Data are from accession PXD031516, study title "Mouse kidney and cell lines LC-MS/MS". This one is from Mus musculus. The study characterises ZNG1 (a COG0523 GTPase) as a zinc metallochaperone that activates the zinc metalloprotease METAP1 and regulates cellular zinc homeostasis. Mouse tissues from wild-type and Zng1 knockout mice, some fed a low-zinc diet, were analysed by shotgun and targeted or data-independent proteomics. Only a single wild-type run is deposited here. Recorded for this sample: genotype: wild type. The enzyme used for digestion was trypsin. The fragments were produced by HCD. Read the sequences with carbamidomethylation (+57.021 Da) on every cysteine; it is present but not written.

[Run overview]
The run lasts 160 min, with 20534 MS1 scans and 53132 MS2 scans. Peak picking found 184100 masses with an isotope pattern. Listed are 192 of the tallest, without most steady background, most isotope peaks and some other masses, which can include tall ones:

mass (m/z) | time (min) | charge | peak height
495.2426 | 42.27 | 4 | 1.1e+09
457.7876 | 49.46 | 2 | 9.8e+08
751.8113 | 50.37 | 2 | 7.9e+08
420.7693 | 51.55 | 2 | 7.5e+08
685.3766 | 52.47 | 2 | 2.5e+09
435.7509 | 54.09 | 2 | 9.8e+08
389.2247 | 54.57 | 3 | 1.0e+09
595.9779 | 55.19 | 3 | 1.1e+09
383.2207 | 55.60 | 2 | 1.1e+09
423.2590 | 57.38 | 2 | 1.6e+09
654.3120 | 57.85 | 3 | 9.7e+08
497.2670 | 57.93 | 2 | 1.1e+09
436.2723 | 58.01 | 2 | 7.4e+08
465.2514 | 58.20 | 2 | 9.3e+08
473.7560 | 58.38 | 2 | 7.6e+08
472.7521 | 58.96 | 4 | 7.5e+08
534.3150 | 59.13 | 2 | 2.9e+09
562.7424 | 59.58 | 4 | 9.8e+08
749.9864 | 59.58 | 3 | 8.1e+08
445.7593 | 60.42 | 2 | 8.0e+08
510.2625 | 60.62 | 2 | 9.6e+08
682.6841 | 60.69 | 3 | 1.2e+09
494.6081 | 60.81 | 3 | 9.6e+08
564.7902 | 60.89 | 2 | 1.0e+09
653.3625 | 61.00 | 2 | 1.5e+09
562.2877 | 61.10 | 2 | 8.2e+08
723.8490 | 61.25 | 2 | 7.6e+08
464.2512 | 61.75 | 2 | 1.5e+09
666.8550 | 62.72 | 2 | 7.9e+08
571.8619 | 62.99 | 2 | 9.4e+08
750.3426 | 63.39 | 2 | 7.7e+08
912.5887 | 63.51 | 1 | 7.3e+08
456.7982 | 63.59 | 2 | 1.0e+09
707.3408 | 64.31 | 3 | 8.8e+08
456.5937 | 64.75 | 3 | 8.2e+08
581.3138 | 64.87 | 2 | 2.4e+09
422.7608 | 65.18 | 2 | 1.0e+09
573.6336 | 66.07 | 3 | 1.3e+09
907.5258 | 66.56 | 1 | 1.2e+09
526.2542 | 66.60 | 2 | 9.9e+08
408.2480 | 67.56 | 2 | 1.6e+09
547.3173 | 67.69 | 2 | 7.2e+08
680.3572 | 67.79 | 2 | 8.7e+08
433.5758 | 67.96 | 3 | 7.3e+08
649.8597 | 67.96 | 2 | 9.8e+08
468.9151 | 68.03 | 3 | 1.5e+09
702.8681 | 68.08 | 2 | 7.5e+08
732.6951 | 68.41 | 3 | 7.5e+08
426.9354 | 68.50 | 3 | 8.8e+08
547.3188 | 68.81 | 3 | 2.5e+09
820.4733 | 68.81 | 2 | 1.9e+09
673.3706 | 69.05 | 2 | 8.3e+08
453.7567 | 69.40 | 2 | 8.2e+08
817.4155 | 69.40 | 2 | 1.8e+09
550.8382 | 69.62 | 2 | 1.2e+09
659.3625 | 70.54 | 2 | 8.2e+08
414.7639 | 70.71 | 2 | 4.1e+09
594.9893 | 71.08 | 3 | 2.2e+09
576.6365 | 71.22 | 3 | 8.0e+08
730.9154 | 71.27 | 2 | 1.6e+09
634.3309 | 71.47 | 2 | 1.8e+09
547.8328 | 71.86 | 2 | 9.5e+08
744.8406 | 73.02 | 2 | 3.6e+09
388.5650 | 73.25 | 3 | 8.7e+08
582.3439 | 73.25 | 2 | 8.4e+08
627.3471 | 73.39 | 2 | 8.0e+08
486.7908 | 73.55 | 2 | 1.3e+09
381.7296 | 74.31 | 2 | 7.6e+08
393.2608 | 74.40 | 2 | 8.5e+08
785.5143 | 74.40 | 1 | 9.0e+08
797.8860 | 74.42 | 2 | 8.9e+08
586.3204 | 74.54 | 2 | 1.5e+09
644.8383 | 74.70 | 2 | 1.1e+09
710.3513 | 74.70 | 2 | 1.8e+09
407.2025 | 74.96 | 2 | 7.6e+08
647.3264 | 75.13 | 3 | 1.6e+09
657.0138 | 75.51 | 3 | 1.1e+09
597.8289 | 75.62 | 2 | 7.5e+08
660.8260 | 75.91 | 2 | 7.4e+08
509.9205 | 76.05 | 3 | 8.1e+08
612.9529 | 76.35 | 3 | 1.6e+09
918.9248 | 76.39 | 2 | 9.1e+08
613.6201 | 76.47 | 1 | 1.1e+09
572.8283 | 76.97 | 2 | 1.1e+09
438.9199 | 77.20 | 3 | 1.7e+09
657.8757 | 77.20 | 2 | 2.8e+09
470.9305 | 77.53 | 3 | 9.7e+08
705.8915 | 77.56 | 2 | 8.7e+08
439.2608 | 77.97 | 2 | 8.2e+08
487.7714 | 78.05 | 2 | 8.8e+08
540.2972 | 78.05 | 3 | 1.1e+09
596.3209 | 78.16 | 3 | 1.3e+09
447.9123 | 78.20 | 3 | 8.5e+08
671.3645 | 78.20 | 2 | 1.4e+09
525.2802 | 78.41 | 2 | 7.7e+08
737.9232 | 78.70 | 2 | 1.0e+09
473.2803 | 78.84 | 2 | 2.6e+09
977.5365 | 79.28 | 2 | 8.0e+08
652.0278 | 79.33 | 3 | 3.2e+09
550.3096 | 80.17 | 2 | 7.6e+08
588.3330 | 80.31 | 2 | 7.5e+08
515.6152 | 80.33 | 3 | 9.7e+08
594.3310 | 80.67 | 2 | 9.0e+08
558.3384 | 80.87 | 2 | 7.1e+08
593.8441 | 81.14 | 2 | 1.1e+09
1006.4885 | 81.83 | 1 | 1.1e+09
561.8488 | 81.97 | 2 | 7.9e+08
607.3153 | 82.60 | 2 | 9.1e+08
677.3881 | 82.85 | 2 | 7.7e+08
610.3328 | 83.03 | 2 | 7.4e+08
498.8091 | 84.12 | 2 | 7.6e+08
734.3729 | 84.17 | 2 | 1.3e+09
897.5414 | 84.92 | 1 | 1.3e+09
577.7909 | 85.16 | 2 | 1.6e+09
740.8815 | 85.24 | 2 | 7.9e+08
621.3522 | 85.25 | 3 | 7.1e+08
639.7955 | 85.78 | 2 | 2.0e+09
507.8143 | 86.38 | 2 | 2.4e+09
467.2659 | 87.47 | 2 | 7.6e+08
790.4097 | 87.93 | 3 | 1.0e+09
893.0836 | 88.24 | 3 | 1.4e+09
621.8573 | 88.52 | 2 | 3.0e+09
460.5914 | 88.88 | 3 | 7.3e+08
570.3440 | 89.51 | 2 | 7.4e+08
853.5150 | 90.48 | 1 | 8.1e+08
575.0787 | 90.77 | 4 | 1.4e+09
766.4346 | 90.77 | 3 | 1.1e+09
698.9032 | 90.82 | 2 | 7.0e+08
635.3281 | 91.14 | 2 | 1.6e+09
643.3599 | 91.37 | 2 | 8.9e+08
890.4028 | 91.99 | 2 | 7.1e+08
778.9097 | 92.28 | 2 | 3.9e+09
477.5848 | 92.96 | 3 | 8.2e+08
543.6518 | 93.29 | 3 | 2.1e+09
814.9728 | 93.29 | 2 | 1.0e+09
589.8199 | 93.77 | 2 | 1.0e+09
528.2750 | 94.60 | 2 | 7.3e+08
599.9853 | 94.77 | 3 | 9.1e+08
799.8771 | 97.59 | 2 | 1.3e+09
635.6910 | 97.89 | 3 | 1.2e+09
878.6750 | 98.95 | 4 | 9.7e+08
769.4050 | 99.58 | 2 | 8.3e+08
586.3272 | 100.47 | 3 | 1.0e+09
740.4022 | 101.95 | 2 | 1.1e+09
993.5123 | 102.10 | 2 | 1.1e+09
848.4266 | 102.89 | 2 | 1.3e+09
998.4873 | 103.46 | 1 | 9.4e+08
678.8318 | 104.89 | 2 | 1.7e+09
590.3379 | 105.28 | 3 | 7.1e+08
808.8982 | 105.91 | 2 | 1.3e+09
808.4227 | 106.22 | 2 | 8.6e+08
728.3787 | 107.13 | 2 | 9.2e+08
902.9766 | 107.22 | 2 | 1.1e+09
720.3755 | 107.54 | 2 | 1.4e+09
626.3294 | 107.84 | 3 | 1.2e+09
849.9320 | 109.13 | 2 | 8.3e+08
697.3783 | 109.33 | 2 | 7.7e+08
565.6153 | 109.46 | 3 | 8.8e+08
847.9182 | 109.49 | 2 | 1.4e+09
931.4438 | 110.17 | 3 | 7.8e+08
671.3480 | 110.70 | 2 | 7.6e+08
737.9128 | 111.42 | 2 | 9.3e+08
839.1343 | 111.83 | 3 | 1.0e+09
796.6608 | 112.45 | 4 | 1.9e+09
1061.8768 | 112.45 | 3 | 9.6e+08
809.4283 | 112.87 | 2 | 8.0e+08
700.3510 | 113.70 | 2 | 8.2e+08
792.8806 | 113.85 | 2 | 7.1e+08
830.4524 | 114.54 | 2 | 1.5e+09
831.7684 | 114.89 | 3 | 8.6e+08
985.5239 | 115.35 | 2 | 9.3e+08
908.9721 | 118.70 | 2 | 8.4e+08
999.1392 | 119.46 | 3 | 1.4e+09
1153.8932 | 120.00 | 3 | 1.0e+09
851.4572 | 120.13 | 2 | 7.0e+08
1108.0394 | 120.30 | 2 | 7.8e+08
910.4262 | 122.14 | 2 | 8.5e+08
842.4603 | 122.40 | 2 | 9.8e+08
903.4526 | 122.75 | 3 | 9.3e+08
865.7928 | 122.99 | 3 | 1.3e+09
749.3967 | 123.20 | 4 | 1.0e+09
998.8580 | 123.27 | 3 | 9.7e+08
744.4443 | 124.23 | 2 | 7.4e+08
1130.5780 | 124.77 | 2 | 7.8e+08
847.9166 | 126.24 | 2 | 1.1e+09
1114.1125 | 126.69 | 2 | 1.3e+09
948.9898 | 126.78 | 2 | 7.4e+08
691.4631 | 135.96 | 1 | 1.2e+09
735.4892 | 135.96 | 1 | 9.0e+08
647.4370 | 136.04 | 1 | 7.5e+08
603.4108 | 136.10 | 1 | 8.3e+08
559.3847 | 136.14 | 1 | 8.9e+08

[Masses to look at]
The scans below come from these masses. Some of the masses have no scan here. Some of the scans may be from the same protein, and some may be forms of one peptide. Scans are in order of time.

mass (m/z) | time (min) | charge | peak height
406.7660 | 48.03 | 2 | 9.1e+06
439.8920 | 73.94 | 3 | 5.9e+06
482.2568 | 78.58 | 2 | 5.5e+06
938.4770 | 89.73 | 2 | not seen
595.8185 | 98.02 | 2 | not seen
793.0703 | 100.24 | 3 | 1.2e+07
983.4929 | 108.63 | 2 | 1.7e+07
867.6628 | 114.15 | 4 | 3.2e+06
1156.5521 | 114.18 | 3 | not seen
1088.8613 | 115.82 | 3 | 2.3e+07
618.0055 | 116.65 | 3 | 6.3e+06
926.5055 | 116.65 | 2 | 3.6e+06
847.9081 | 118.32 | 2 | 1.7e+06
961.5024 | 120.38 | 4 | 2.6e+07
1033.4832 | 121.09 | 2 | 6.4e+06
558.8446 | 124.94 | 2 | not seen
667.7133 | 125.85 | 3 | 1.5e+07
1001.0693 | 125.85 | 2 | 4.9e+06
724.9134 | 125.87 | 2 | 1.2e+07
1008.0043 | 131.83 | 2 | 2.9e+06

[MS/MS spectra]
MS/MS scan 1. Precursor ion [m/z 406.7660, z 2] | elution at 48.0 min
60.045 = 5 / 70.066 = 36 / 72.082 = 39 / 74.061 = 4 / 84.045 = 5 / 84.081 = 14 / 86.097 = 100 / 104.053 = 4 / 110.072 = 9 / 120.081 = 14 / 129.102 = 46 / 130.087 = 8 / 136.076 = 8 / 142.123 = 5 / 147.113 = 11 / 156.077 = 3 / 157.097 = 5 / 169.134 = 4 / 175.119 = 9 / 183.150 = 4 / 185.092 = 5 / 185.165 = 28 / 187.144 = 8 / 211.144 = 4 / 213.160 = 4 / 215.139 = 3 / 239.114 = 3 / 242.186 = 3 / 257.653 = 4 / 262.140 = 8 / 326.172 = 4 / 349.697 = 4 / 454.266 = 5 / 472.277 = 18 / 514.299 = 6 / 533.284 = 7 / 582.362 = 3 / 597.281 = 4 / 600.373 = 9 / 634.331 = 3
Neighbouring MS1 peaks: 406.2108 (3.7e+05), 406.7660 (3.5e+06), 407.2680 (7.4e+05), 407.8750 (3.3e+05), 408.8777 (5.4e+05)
Rank 1: KIVPEVK - 0.45
Explained peaks:
ion	m/z
y1	147.113
y4	472.277
b2	242.186
y1-H2O	129.102
y1-NH3	130.087
y4-H2O	454.266
b4-NH3++	211.144
int. IV-CO	185.165
int. IV	213.160
int. VPE	326.172
immonium P	70.066
immonium V	72.082
immonium E-H2O	84.045
immonium K-NH3	84.081
immonium L/I	86.097

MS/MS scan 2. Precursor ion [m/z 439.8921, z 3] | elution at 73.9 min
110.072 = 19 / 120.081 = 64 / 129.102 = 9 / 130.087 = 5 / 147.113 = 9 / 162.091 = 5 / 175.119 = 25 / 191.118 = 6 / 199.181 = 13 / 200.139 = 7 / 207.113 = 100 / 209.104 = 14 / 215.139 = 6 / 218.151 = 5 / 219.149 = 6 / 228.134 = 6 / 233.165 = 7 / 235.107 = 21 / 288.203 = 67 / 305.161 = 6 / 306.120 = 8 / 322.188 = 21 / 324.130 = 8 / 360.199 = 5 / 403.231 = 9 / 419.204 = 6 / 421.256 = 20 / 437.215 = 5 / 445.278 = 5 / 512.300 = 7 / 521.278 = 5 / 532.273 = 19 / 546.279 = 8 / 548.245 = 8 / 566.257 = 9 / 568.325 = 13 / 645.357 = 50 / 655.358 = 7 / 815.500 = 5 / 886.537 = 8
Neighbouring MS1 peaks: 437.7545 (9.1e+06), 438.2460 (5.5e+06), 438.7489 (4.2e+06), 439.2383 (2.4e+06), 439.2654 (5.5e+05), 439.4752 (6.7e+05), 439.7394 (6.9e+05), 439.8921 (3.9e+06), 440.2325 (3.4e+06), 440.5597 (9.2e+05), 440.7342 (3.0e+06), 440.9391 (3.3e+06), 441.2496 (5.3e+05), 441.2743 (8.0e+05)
Rank 1: EGHLEPSFVFR - 0.99
Explained peaks:
ion	m/z
y1	175.119
y2	322.188
y3	421.256
y4	568.325
y5	655.358
b3	324.130
b4	437.215
b5	566.257
y2-NH3	305.161
b3-H2O	306.120
b4-H2O	419.204
b5-H2O	548.245
immonium H	110.072
immonium F	120.081

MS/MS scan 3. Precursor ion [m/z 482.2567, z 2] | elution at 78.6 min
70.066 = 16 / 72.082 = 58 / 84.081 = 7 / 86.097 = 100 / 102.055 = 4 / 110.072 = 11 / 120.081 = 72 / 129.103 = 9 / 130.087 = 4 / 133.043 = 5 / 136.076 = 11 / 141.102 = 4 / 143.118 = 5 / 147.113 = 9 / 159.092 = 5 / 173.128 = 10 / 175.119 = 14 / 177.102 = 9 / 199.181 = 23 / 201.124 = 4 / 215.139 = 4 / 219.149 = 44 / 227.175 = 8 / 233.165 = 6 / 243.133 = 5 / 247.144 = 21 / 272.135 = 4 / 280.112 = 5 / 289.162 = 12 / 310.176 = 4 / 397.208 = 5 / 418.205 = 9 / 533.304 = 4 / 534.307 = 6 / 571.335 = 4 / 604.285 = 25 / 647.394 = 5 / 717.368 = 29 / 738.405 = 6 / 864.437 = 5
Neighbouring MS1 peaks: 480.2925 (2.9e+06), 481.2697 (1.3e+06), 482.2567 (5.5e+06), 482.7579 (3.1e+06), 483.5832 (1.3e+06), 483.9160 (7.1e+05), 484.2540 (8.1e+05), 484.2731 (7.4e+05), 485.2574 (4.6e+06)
Rank 1: VFLWENR - 0.99
Explained peaks:
ion	m/z
y1	175.119
y2	289.162
y3	418.205
y4	604.285
y5	717.368
y6	864.437
b2	247.144
y2-NH3	272.135
a2	219.149
immonium V	72.082
immonium L/I	86.097
immonium E	102.055
immonium F	120.081
immonium W	159.092

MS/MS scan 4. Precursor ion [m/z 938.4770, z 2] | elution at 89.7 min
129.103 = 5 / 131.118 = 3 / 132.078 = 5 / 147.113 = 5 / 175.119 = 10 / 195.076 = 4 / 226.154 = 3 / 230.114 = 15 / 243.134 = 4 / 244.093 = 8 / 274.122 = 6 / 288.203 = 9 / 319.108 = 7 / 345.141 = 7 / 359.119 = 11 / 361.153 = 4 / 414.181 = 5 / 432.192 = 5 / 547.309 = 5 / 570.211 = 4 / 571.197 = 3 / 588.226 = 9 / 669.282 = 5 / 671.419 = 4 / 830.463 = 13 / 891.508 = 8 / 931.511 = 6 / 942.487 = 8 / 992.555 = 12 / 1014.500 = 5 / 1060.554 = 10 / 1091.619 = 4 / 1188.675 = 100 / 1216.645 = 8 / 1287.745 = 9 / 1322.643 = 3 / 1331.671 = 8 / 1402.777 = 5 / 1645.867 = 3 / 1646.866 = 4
Rank 1: ICSALDGVETPSVTEAVK - 0.99
Explained peaks:
ion	m/z
y1	147.113
y5	547.309
y8	830.463
y9	931.511
y10	1060.554
y12	1216.645
y13	1331.671
b2	274.122
b3	361.153
b4	432.192
y1-H2O	129.103
b4-H2O	414.181
int. CSA	319.108

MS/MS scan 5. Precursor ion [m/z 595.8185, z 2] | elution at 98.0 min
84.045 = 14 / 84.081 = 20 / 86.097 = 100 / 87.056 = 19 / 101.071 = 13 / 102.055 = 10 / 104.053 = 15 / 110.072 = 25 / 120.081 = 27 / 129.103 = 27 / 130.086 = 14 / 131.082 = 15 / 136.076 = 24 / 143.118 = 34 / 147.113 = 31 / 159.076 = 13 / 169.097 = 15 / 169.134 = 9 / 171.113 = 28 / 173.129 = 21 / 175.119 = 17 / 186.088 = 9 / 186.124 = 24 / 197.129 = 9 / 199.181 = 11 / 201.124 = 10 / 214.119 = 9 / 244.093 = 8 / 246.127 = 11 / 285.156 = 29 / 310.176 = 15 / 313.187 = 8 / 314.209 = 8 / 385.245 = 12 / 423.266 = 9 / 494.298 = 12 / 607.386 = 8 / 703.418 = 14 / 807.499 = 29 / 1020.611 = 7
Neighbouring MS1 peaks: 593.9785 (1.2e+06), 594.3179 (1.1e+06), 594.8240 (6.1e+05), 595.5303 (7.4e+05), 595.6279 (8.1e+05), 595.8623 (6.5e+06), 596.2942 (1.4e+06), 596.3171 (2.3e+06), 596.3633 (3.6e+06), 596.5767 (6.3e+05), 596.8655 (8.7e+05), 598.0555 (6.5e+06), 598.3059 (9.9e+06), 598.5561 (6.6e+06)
Rank 1: QDMLALQMIK - 0.90
Explained peaks:
ion	m/z
y1	147.113
y6	703.418
b2	244.093
y1-H2O	129.103
y1-NH3	130.086
a1	101.071
int. ALQ	313.187
immonium Q-NH3	84.045
immonium K-NH3	84.081
immonium L/I	86.097
immonium M	104.053
Probable second peptide in the scan: VANVSLLALYK [z=2] - b2 171.113, b3 285.156, y2 310.176, y4 494.298, y5 607.386, y7 807.499, y9 1020.611

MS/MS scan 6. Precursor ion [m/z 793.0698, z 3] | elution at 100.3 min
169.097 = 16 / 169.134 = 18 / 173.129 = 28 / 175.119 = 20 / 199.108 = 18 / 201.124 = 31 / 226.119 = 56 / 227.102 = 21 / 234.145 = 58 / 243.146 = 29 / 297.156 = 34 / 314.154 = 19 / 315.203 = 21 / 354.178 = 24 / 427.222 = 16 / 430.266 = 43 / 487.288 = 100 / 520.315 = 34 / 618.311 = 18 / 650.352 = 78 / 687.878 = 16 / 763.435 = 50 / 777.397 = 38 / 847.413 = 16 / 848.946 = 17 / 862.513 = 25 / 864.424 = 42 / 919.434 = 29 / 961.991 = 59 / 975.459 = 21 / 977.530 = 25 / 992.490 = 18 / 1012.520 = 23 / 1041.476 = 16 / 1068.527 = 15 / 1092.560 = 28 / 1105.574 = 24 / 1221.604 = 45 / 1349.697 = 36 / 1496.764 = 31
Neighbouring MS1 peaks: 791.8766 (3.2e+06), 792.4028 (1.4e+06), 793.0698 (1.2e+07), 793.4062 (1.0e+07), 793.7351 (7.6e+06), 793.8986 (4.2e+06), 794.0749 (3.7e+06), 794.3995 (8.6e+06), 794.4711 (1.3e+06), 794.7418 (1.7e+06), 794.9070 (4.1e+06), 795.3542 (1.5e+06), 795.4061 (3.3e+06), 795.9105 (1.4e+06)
Rank 1: GPAQTPESLFKEDDVLYGPVSK - 0.99
Explained peaks:
ion	m/z
y2	234.145
y4	430.266
y5	487.288
y6	650.352
y7	763.435
y9	977.530
y10	1092.560
y11	1221.604
y12	1349.697
y13	1496.764
y15++	848.946
y17++	961.991
y18++	1012.520
b3	226.119
b4	354.178
b16++	864.424
y3-H2O	315.203
int. PA	169.097
int. SL-CO	173.129
int. TP	199.108
int. SL	201.124
int. PE	227.102
int. PAQ	297.156
int. PESL	427.222

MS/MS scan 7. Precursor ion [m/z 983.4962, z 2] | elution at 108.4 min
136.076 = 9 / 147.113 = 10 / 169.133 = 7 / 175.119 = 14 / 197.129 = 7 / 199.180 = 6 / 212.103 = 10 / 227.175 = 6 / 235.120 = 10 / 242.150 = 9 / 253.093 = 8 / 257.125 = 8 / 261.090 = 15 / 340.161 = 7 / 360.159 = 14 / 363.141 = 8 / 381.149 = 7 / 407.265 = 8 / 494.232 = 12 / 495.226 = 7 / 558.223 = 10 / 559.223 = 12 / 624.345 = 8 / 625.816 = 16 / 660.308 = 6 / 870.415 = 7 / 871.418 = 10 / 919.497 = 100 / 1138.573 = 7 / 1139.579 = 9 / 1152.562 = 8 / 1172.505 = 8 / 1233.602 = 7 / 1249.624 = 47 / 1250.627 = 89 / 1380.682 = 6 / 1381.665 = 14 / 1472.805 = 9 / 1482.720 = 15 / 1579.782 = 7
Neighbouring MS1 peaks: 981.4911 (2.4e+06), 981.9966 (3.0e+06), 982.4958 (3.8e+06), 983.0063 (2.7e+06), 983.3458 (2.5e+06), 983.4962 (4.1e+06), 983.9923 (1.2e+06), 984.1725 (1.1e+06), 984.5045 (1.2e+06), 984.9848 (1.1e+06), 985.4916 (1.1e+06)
Rank 1: ILQQTMPPEQ[+0.9840]SFFLER via the M+1 peak - 0.65
Explained peaks:
ion	m/z
y1	175.119
y10	1250.627
y10++	625.816
y11	1381.665
y12	1482.720
b2	227.175
y10-NH3	1233.602
a2	199.180

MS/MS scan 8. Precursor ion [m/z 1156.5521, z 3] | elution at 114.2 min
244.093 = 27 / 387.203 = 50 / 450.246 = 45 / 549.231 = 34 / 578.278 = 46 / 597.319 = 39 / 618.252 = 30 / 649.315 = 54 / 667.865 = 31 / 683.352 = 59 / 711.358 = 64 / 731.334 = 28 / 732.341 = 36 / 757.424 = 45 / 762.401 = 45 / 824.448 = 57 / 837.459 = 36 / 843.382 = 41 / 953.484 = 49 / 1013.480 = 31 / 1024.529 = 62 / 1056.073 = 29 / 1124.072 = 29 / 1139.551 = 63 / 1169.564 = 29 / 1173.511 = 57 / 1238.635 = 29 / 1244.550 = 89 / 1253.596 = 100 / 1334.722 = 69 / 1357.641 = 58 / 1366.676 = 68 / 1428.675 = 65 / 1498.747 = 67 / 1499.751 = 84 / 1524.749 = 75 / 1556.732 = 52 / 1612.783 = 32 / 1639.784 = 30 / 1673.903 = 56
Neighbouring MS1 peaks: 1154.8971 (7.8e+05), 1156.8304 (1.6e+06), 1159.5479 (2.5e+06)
Rank 1: SDSESSMEQVEFPKPDPLEPTQHLLNQLDR via the M+1 peak - 0.60
Explained peaks:
ion	m/z
y11	1334.722
y11++	667.865
y14	1673.903
y14++	837.459
y18++	1056.073

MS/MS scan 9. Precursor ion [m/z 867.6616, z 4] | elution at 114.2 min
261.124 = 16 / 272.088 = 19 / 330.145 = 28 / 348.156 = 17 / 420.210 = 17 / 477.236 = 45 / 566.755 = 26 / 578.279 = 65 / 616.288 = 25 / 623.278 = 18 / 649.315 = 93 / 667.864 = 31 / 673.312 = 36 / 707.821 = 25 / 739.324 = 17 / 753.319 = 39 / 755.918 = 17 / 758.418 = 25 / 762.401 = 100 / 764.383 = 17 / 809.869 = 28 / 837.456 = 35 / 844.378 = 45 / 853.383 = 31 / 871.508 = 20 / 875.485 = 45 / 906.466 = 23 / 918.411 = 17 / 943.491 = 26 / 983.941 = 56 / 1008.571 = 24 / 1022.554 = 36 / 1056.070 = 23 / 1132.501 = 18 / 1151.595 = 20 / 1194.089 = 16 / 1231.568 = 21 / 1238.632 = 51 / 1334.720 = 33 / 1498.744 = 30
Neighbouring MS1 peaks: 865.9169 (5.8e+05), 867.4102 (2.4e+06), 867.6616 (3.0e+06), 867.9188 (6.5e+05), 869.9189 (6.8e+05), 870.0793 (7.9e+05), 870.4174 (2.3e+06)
Rank 1: SDSESSMEQ[+0.9840]VEFPKPDPLEPTQHLLNQLDR - 0.45 or SDSESSMEQVEFPKPDPLEPTQHLLNQLDR via the M+1 peak - 0.15
Explained peaks for the first candidate:
ion	m/z
y6	758.418
y7	871.508
y8	1008.571
y11	1334.720
y11++	667.864
y14++	837.456
y16++	943.491
y18++	1056.070
b3-H2O	272.088

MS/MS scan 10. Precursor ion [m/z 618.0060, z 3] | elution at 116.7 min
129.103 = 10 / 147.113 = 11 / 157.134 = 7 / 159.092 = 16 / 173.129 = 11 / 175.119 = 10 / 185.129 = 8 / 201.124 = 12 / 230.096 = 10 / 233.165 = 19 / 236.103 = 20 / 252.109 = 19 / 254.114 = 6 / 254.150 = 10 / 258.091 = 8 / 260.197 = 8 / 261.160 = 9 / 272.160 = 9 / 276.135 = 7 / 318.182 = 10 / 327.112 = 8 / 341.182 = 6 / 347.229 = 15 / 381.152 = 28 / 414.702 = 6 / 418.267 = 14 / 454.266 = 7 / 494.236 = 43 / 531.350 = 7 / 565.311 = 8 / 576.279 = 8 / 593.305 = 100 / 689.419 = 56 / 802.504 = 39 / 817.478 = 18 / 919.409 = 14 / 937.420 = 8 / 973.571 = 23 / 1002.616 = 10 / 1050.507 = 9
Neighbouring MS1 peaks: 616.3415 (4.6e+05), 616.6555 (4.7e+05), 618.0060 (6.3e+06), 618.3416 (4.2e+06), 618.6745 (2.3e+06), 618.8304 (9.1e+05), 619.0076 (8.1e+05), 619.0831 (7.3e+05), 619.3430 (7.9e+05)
Rank 1: NHEIVPCSLIASIASLK - 0.99
Explained peaks:
ion	m/z
y1	147.113
y2	260.197
y3	347.229
y4	418.267
y5	531.350
y7	689.419
y8	802.504
y10	1002.616
b2	252.109
b3	381.152
b4	494.236
b5	593.305
b8	937.420
b9	1050.507
y1-H2O	129.103
y4-NH3++	201.124
b5-NH3	576.279
b8-H2O	919.409
a5	565.311
int. IA-CO	157.134
int. IA	185.129
int. PC-CO	230.096
int. IAS-H2O	254.150
int. PC	258.091
int. IAS	272.160

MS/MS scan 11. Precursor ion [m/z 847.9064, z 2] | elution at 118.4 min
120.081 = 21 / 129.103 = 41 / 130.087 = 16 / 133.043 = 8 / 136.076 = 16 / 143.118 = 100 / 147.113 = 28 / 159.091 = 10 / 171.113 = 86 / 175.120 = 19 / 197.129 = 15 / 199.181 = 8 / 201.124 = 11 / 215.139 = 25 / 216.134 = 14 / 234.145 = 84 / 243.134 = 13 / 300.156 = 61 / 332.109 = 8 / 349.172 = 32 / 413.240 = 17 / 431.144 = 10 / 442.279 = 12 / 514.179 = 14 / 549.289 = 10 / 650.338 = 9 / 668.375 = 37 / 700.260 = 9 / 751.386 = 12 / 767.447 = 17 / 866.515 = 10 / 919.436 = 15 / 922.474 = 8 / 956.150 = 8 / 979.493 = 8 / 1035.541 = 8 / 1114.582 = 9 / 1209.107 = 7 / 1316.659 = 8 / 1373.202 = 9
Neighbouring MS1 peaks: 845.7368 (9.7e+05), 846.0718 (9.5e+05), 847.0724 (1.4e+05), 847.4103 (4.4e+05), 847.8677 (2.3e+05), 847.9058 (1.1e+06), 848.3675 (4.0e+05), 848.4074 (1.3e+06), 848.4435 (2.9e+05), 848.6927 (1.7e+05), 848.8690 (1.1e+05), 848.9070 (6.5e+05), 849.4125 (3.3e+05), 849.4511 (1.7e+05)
Rank 1: [-17.0265]-QASEDWEVVPEPVAR - 0.90
Explained peaks:
ion	m/z
y1	175.120
y4	442.279
y6	668.375
y7	767.447
y8	866.515
b5	514.179
b6	700.260
immonium W	159.091

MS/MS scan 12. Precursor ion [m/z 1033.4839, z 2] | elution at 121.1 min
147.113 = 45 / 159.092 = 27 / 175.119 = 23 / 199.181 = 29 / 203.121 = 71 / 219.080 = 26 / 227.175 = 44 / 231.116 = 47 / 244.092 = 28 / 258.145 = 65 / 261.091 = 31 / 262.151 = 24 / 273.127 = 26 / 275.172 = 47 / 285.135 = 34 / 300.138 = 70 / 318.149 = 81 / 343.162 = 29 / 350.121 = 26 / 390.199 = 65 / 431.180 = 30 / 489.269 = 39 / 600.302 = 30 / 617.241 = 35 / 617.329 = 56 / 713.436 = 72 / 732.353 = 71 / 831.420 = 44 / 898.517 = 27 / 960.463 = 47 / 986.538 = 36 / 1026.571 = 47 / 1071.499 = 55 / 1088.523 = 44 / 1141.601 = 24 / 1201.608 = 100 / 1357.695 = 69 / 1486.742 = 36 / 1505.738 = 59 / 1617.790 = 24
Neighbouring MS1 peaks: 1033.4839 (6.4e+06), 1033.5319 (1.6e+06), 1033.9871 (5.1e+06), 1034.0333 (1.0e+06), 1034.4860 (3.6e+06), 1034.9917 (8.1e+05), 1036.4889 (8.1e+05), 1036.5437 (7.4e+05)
Rank 1: MVSMMEGVIQEVDQVDQK - 0.99
Explained peaks:
ion	m/z
y1	147.113
y2	275.172
y3	390.199
y4	489.269
y5	617.329
y6	732.353
y7	831.420
y8	960.463
y9	1088.523
y10	1201.608
y12	1357.695
y13	1486.742
y14	1617.790
b2	231.116
b3	318.149
y2-NH3	258.145
y5-NH3	600.302
y9-NH3	1071.499
b3-H2O	300.138
b4-H2O	431.180
a2	203.121
int. SM	219.080
int. DQ	244.092
int. ME	261.091
int. VDQ	343.162
int. SMM	350.121

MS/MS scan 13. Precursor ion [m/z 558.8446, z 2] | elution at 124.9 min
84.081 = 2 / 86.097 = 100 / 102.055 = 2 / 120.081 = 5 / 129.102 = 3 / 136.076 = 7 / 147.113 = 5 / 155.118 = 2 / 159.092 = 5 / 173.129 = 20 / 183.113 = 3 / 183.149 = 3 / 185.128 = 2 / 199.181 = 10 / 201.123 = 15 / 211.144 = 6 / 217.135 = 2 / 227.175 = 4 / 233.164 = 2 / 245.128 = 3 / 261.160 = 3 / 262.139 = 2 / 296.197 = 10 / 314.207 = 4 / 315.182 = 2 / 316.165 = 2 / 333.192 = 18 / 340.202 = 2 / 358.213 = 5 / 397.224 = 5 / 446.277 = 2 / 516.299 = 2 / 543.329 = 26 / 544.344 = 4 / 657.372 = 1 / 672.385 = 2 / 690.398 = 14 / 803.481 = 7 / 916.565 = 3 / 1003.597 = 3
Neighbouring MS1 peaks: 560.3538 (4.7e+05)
Rank 1: LSIIFPLWK - 0.99
Explained peaks:
ion	m/z
y1	147.113
y2	333.192
y3	446.277
y4	543.329
y5	690.398
y6	803.481
y7	916.565
y8	1003.597
b2	201.123
b3	314.207
y1-H2O	129.102
y2-H2O	315.182
y2-NH3	316.165
b2-H2O	183.113
b3-H2O	296.197
a2	173.129
int. PL-CO	183.149
int. II-CO	199.181
int. PL	211.144
int. FP-CO	217.135
int. II	227.175
int. IF-CO	233.164
int. FP	245.128
int. IF	261.160
int. IFP	358.213
int. PLW	397.224
immonium K-NH3	84.081
immonium L/I	86.097
immonium F	120.081
immonium W	159.092

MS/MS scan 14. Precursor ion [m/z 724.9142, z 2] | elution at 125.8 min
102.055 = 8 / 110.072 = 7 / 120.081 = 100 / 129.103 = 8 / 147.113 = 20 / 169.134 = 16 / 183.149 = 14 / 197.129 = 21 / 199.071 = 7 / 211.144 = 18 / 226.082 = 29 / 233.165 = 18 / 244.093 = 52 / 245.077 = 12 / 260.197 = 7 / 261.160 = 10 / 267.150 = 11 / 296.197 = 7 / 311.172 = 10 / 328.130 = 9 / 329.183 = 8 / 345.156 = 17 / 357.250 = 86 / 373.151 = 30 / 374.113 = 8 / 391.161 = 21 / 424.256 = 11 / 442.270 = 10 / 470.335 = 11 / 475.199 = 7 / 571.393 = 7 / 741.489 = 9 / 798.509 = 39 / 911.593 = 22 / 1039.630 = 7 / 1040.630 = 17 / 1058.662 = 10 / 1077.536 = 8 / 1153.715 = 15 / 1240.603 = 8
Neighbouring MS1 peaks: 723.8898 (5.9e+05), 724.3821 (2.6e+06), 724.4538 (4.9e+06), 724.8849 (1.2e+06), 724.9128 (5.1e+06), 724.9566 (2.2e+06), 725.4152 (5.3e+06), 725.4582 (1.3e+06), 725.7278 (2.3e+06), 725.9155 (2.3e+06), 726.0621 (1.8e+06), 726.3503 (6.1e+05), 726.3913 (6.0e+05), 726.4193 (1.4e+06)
Rank 1: ENFFLGGITLPLK - 0.99
Explained peaks:
ion	m/z
y1	147.113
y2	260.197
y3	357.250
y4	470.335
y7	741.489
y8	798.509
y9	911.593
y10	1058.662
b2	244.093
b3	391.161
y1-H2O	129.103
b2-H2O	226.082
b3-H2O	373.151
a1	102.055
int. LP-CO	183.149
int. LP	211.144
int. FL-CO	233.165
int. FL	261.160
int. GGIT	329.183
immonium F	120.081

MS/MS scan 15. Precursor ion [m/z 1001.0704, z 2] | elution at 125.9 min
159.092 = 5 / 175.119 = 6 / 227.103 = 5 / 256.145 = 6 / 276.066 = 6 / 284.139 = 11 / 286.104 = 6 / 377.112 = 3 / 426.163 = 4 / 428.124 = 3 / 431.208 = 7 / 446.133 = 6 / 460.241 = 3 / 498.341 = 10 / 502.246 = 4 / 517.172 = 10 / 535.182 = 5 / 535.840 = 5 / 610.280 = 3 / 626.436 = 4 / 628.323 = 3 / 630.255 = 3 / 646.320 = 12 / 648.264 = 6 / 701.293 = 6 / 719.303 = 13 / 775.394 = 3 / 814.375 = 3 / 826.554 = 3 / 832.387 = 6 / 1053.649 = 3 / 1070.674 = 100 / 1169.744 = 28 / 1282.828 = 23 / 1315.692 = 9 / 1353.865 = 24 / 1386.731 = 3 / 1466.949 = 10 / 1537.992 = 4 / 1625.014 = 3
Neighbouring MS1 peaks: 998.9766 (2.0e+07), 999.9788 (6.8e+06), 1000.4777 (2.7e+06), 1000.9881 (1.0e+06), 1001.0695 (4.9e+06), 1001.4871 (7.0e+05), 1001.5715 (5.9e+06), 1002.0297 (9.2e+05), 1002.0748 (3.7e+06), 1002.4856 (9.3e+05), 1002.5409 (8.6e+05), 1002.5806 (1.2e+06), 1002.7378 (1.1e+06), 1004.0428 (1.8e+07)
Rank 1: DCTSALALVPFSIKPLLR - 0.90
Explained peaks:
ion	m/z
y1	175.119
y4	498.341
y5	626.436
y7	826.554
y9	1070.674
y9++	535.840
y10	1169.744
y11	1282.828
y12	1353.865
y13	1466.949
y14	1537.992
y15	1625.014
b2	276.066
b3	377.112
b5	535.182
b6	648.264
b7	719.303
b8	832.387
y9-NH3	1053.649
b4-H2O	446.133
b5-H2O	517.172
b6-H2O	630.255
b7-H2O	701.293
b8-H2O	814.375

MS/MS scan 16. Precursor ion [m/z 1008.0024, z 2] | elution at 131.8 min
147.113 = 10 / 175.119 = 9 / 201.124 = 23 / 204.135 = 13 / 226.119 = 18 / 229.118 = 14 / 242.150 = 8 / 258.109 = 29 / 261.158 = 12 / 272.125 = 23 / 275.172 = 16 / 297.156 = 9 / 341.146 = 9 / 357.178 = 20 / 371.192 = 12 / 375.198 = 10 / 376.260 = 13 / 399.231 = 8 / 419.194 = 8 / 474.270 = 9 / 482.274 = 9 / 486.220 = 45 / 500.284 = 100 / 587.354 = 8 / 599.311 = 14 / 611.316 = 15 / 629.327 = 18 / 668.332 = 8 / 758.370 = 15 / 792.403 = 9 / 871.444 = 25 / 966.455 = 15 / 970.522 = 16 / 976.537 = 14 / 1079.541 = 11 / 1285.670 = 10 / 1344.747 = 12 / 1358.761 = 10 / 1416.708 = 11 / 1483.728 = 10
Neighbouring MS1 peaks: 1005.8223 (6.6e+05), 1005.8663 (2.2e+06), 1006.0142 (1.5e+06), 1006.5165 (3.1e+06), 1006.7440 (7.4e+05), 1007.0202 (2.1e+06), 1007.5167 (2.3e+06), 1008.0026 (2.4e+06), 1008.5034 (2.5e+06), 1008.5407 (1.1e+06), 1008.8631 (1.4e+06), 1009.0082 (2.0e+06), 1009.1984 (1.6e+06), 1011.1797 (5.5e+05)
Rank 1: DLQEIMDSLVLEEPGAAGK - 0.99
Explained peaks:
ion	m/z
y1	147.113
y2	204.135
y3	275.172
y6	500.284
y7	629.327
y8	758.370
y10	970.522
y13	1285.670
y14	1416.708
b2	229.118
b3	357.178
b4	486.220
y7-H2O	611.316
a2	201.124
int. PGA	226.119
int. LQ	242.150
int. QE	258.109
int. PGAA	297.156
int. LQE	371.192

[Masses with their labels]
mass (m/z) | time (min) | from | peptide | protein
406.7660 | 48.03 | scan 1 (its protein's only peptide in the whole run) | KIVPEVK (only a guess) | Akap14, if the peptide is right (rests on one peptide)
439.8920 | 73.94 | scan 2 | EGHLEPSFVFR | Pik3c2a
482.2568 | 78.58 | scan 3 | VFLWENR | Pik3c2a
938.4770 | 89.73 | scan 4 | ICSALDGVETPSVTEAVK | Pik3c2a
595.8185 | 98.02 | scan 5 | QDMLALQMIK | Pik3c2a
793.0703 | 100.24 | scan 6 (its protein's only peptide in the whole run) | GPAQTPESLFKEDDVLYGPVSK | Mgme1 (rests on one peptide)
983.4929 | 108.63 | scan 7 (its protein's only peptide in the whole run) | ILQQTMPPEQ[+0.9840]SFFLER via the M+1 peak (uncertain) | Mgme1, if the peptide is right (rests on one peptide)
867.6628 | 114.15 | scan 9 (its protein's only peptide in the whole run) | SDSESSMEQ[+0.9840]VEFPKPDPLEPTQHLLNQLDR (only a guess) | Irf9, if the peptide is right (rests on one peptide)
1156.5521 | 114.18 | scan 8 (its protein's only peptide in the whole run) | SDSESSMEQVEFPKPDPLEPTQHLLNQLDR via the M+1 peak (uncertain) | Irf9, if the peptide is right (rests on one peptide)
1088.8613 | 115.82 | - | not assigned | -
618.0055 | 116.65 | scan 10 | NHEIVPCSLIASIASLK | Riok2
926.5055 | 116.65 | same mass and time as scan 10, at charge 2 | NHEIVPCSLIASIASLK | Riok2
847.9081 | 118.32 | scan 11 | [-17.0265]-QASEDWEVVPEPVAR | Dck
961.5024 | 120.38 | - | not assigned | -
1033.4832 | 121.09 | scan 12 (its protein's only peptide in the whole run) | MVSMMEGVIQEVDQVDQK | Afdn (rests on one peptide)
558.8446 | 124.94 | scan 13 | LSIIFPLWK | Pik3c2a
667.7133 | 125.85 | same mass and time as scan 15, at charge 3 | DCTSALALVPFSIKPLLR | Tomm34
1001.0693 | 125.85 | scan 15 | DCTSALALVPFSIKPLLR | Tomm34
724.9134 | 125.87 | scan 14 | ENFFLGGITLPLK | Pik3c2a
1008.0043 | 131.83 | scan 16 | DLQEIMDSLVLEEPGAAGK | Phldb1

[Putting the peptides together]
- Scans 2, 3, 4, 5, 13 and 14: 6 peptides of Phosphatidylinositol 4-phosphate 3-kinase C2 domain-containing subunit alpha (Pik3c2a, Q61194). These scans cover residues 585-602, 893-899, 1145-1154, 1451-1461, 1473-1481 and 1654-1666 of its 1686 residues.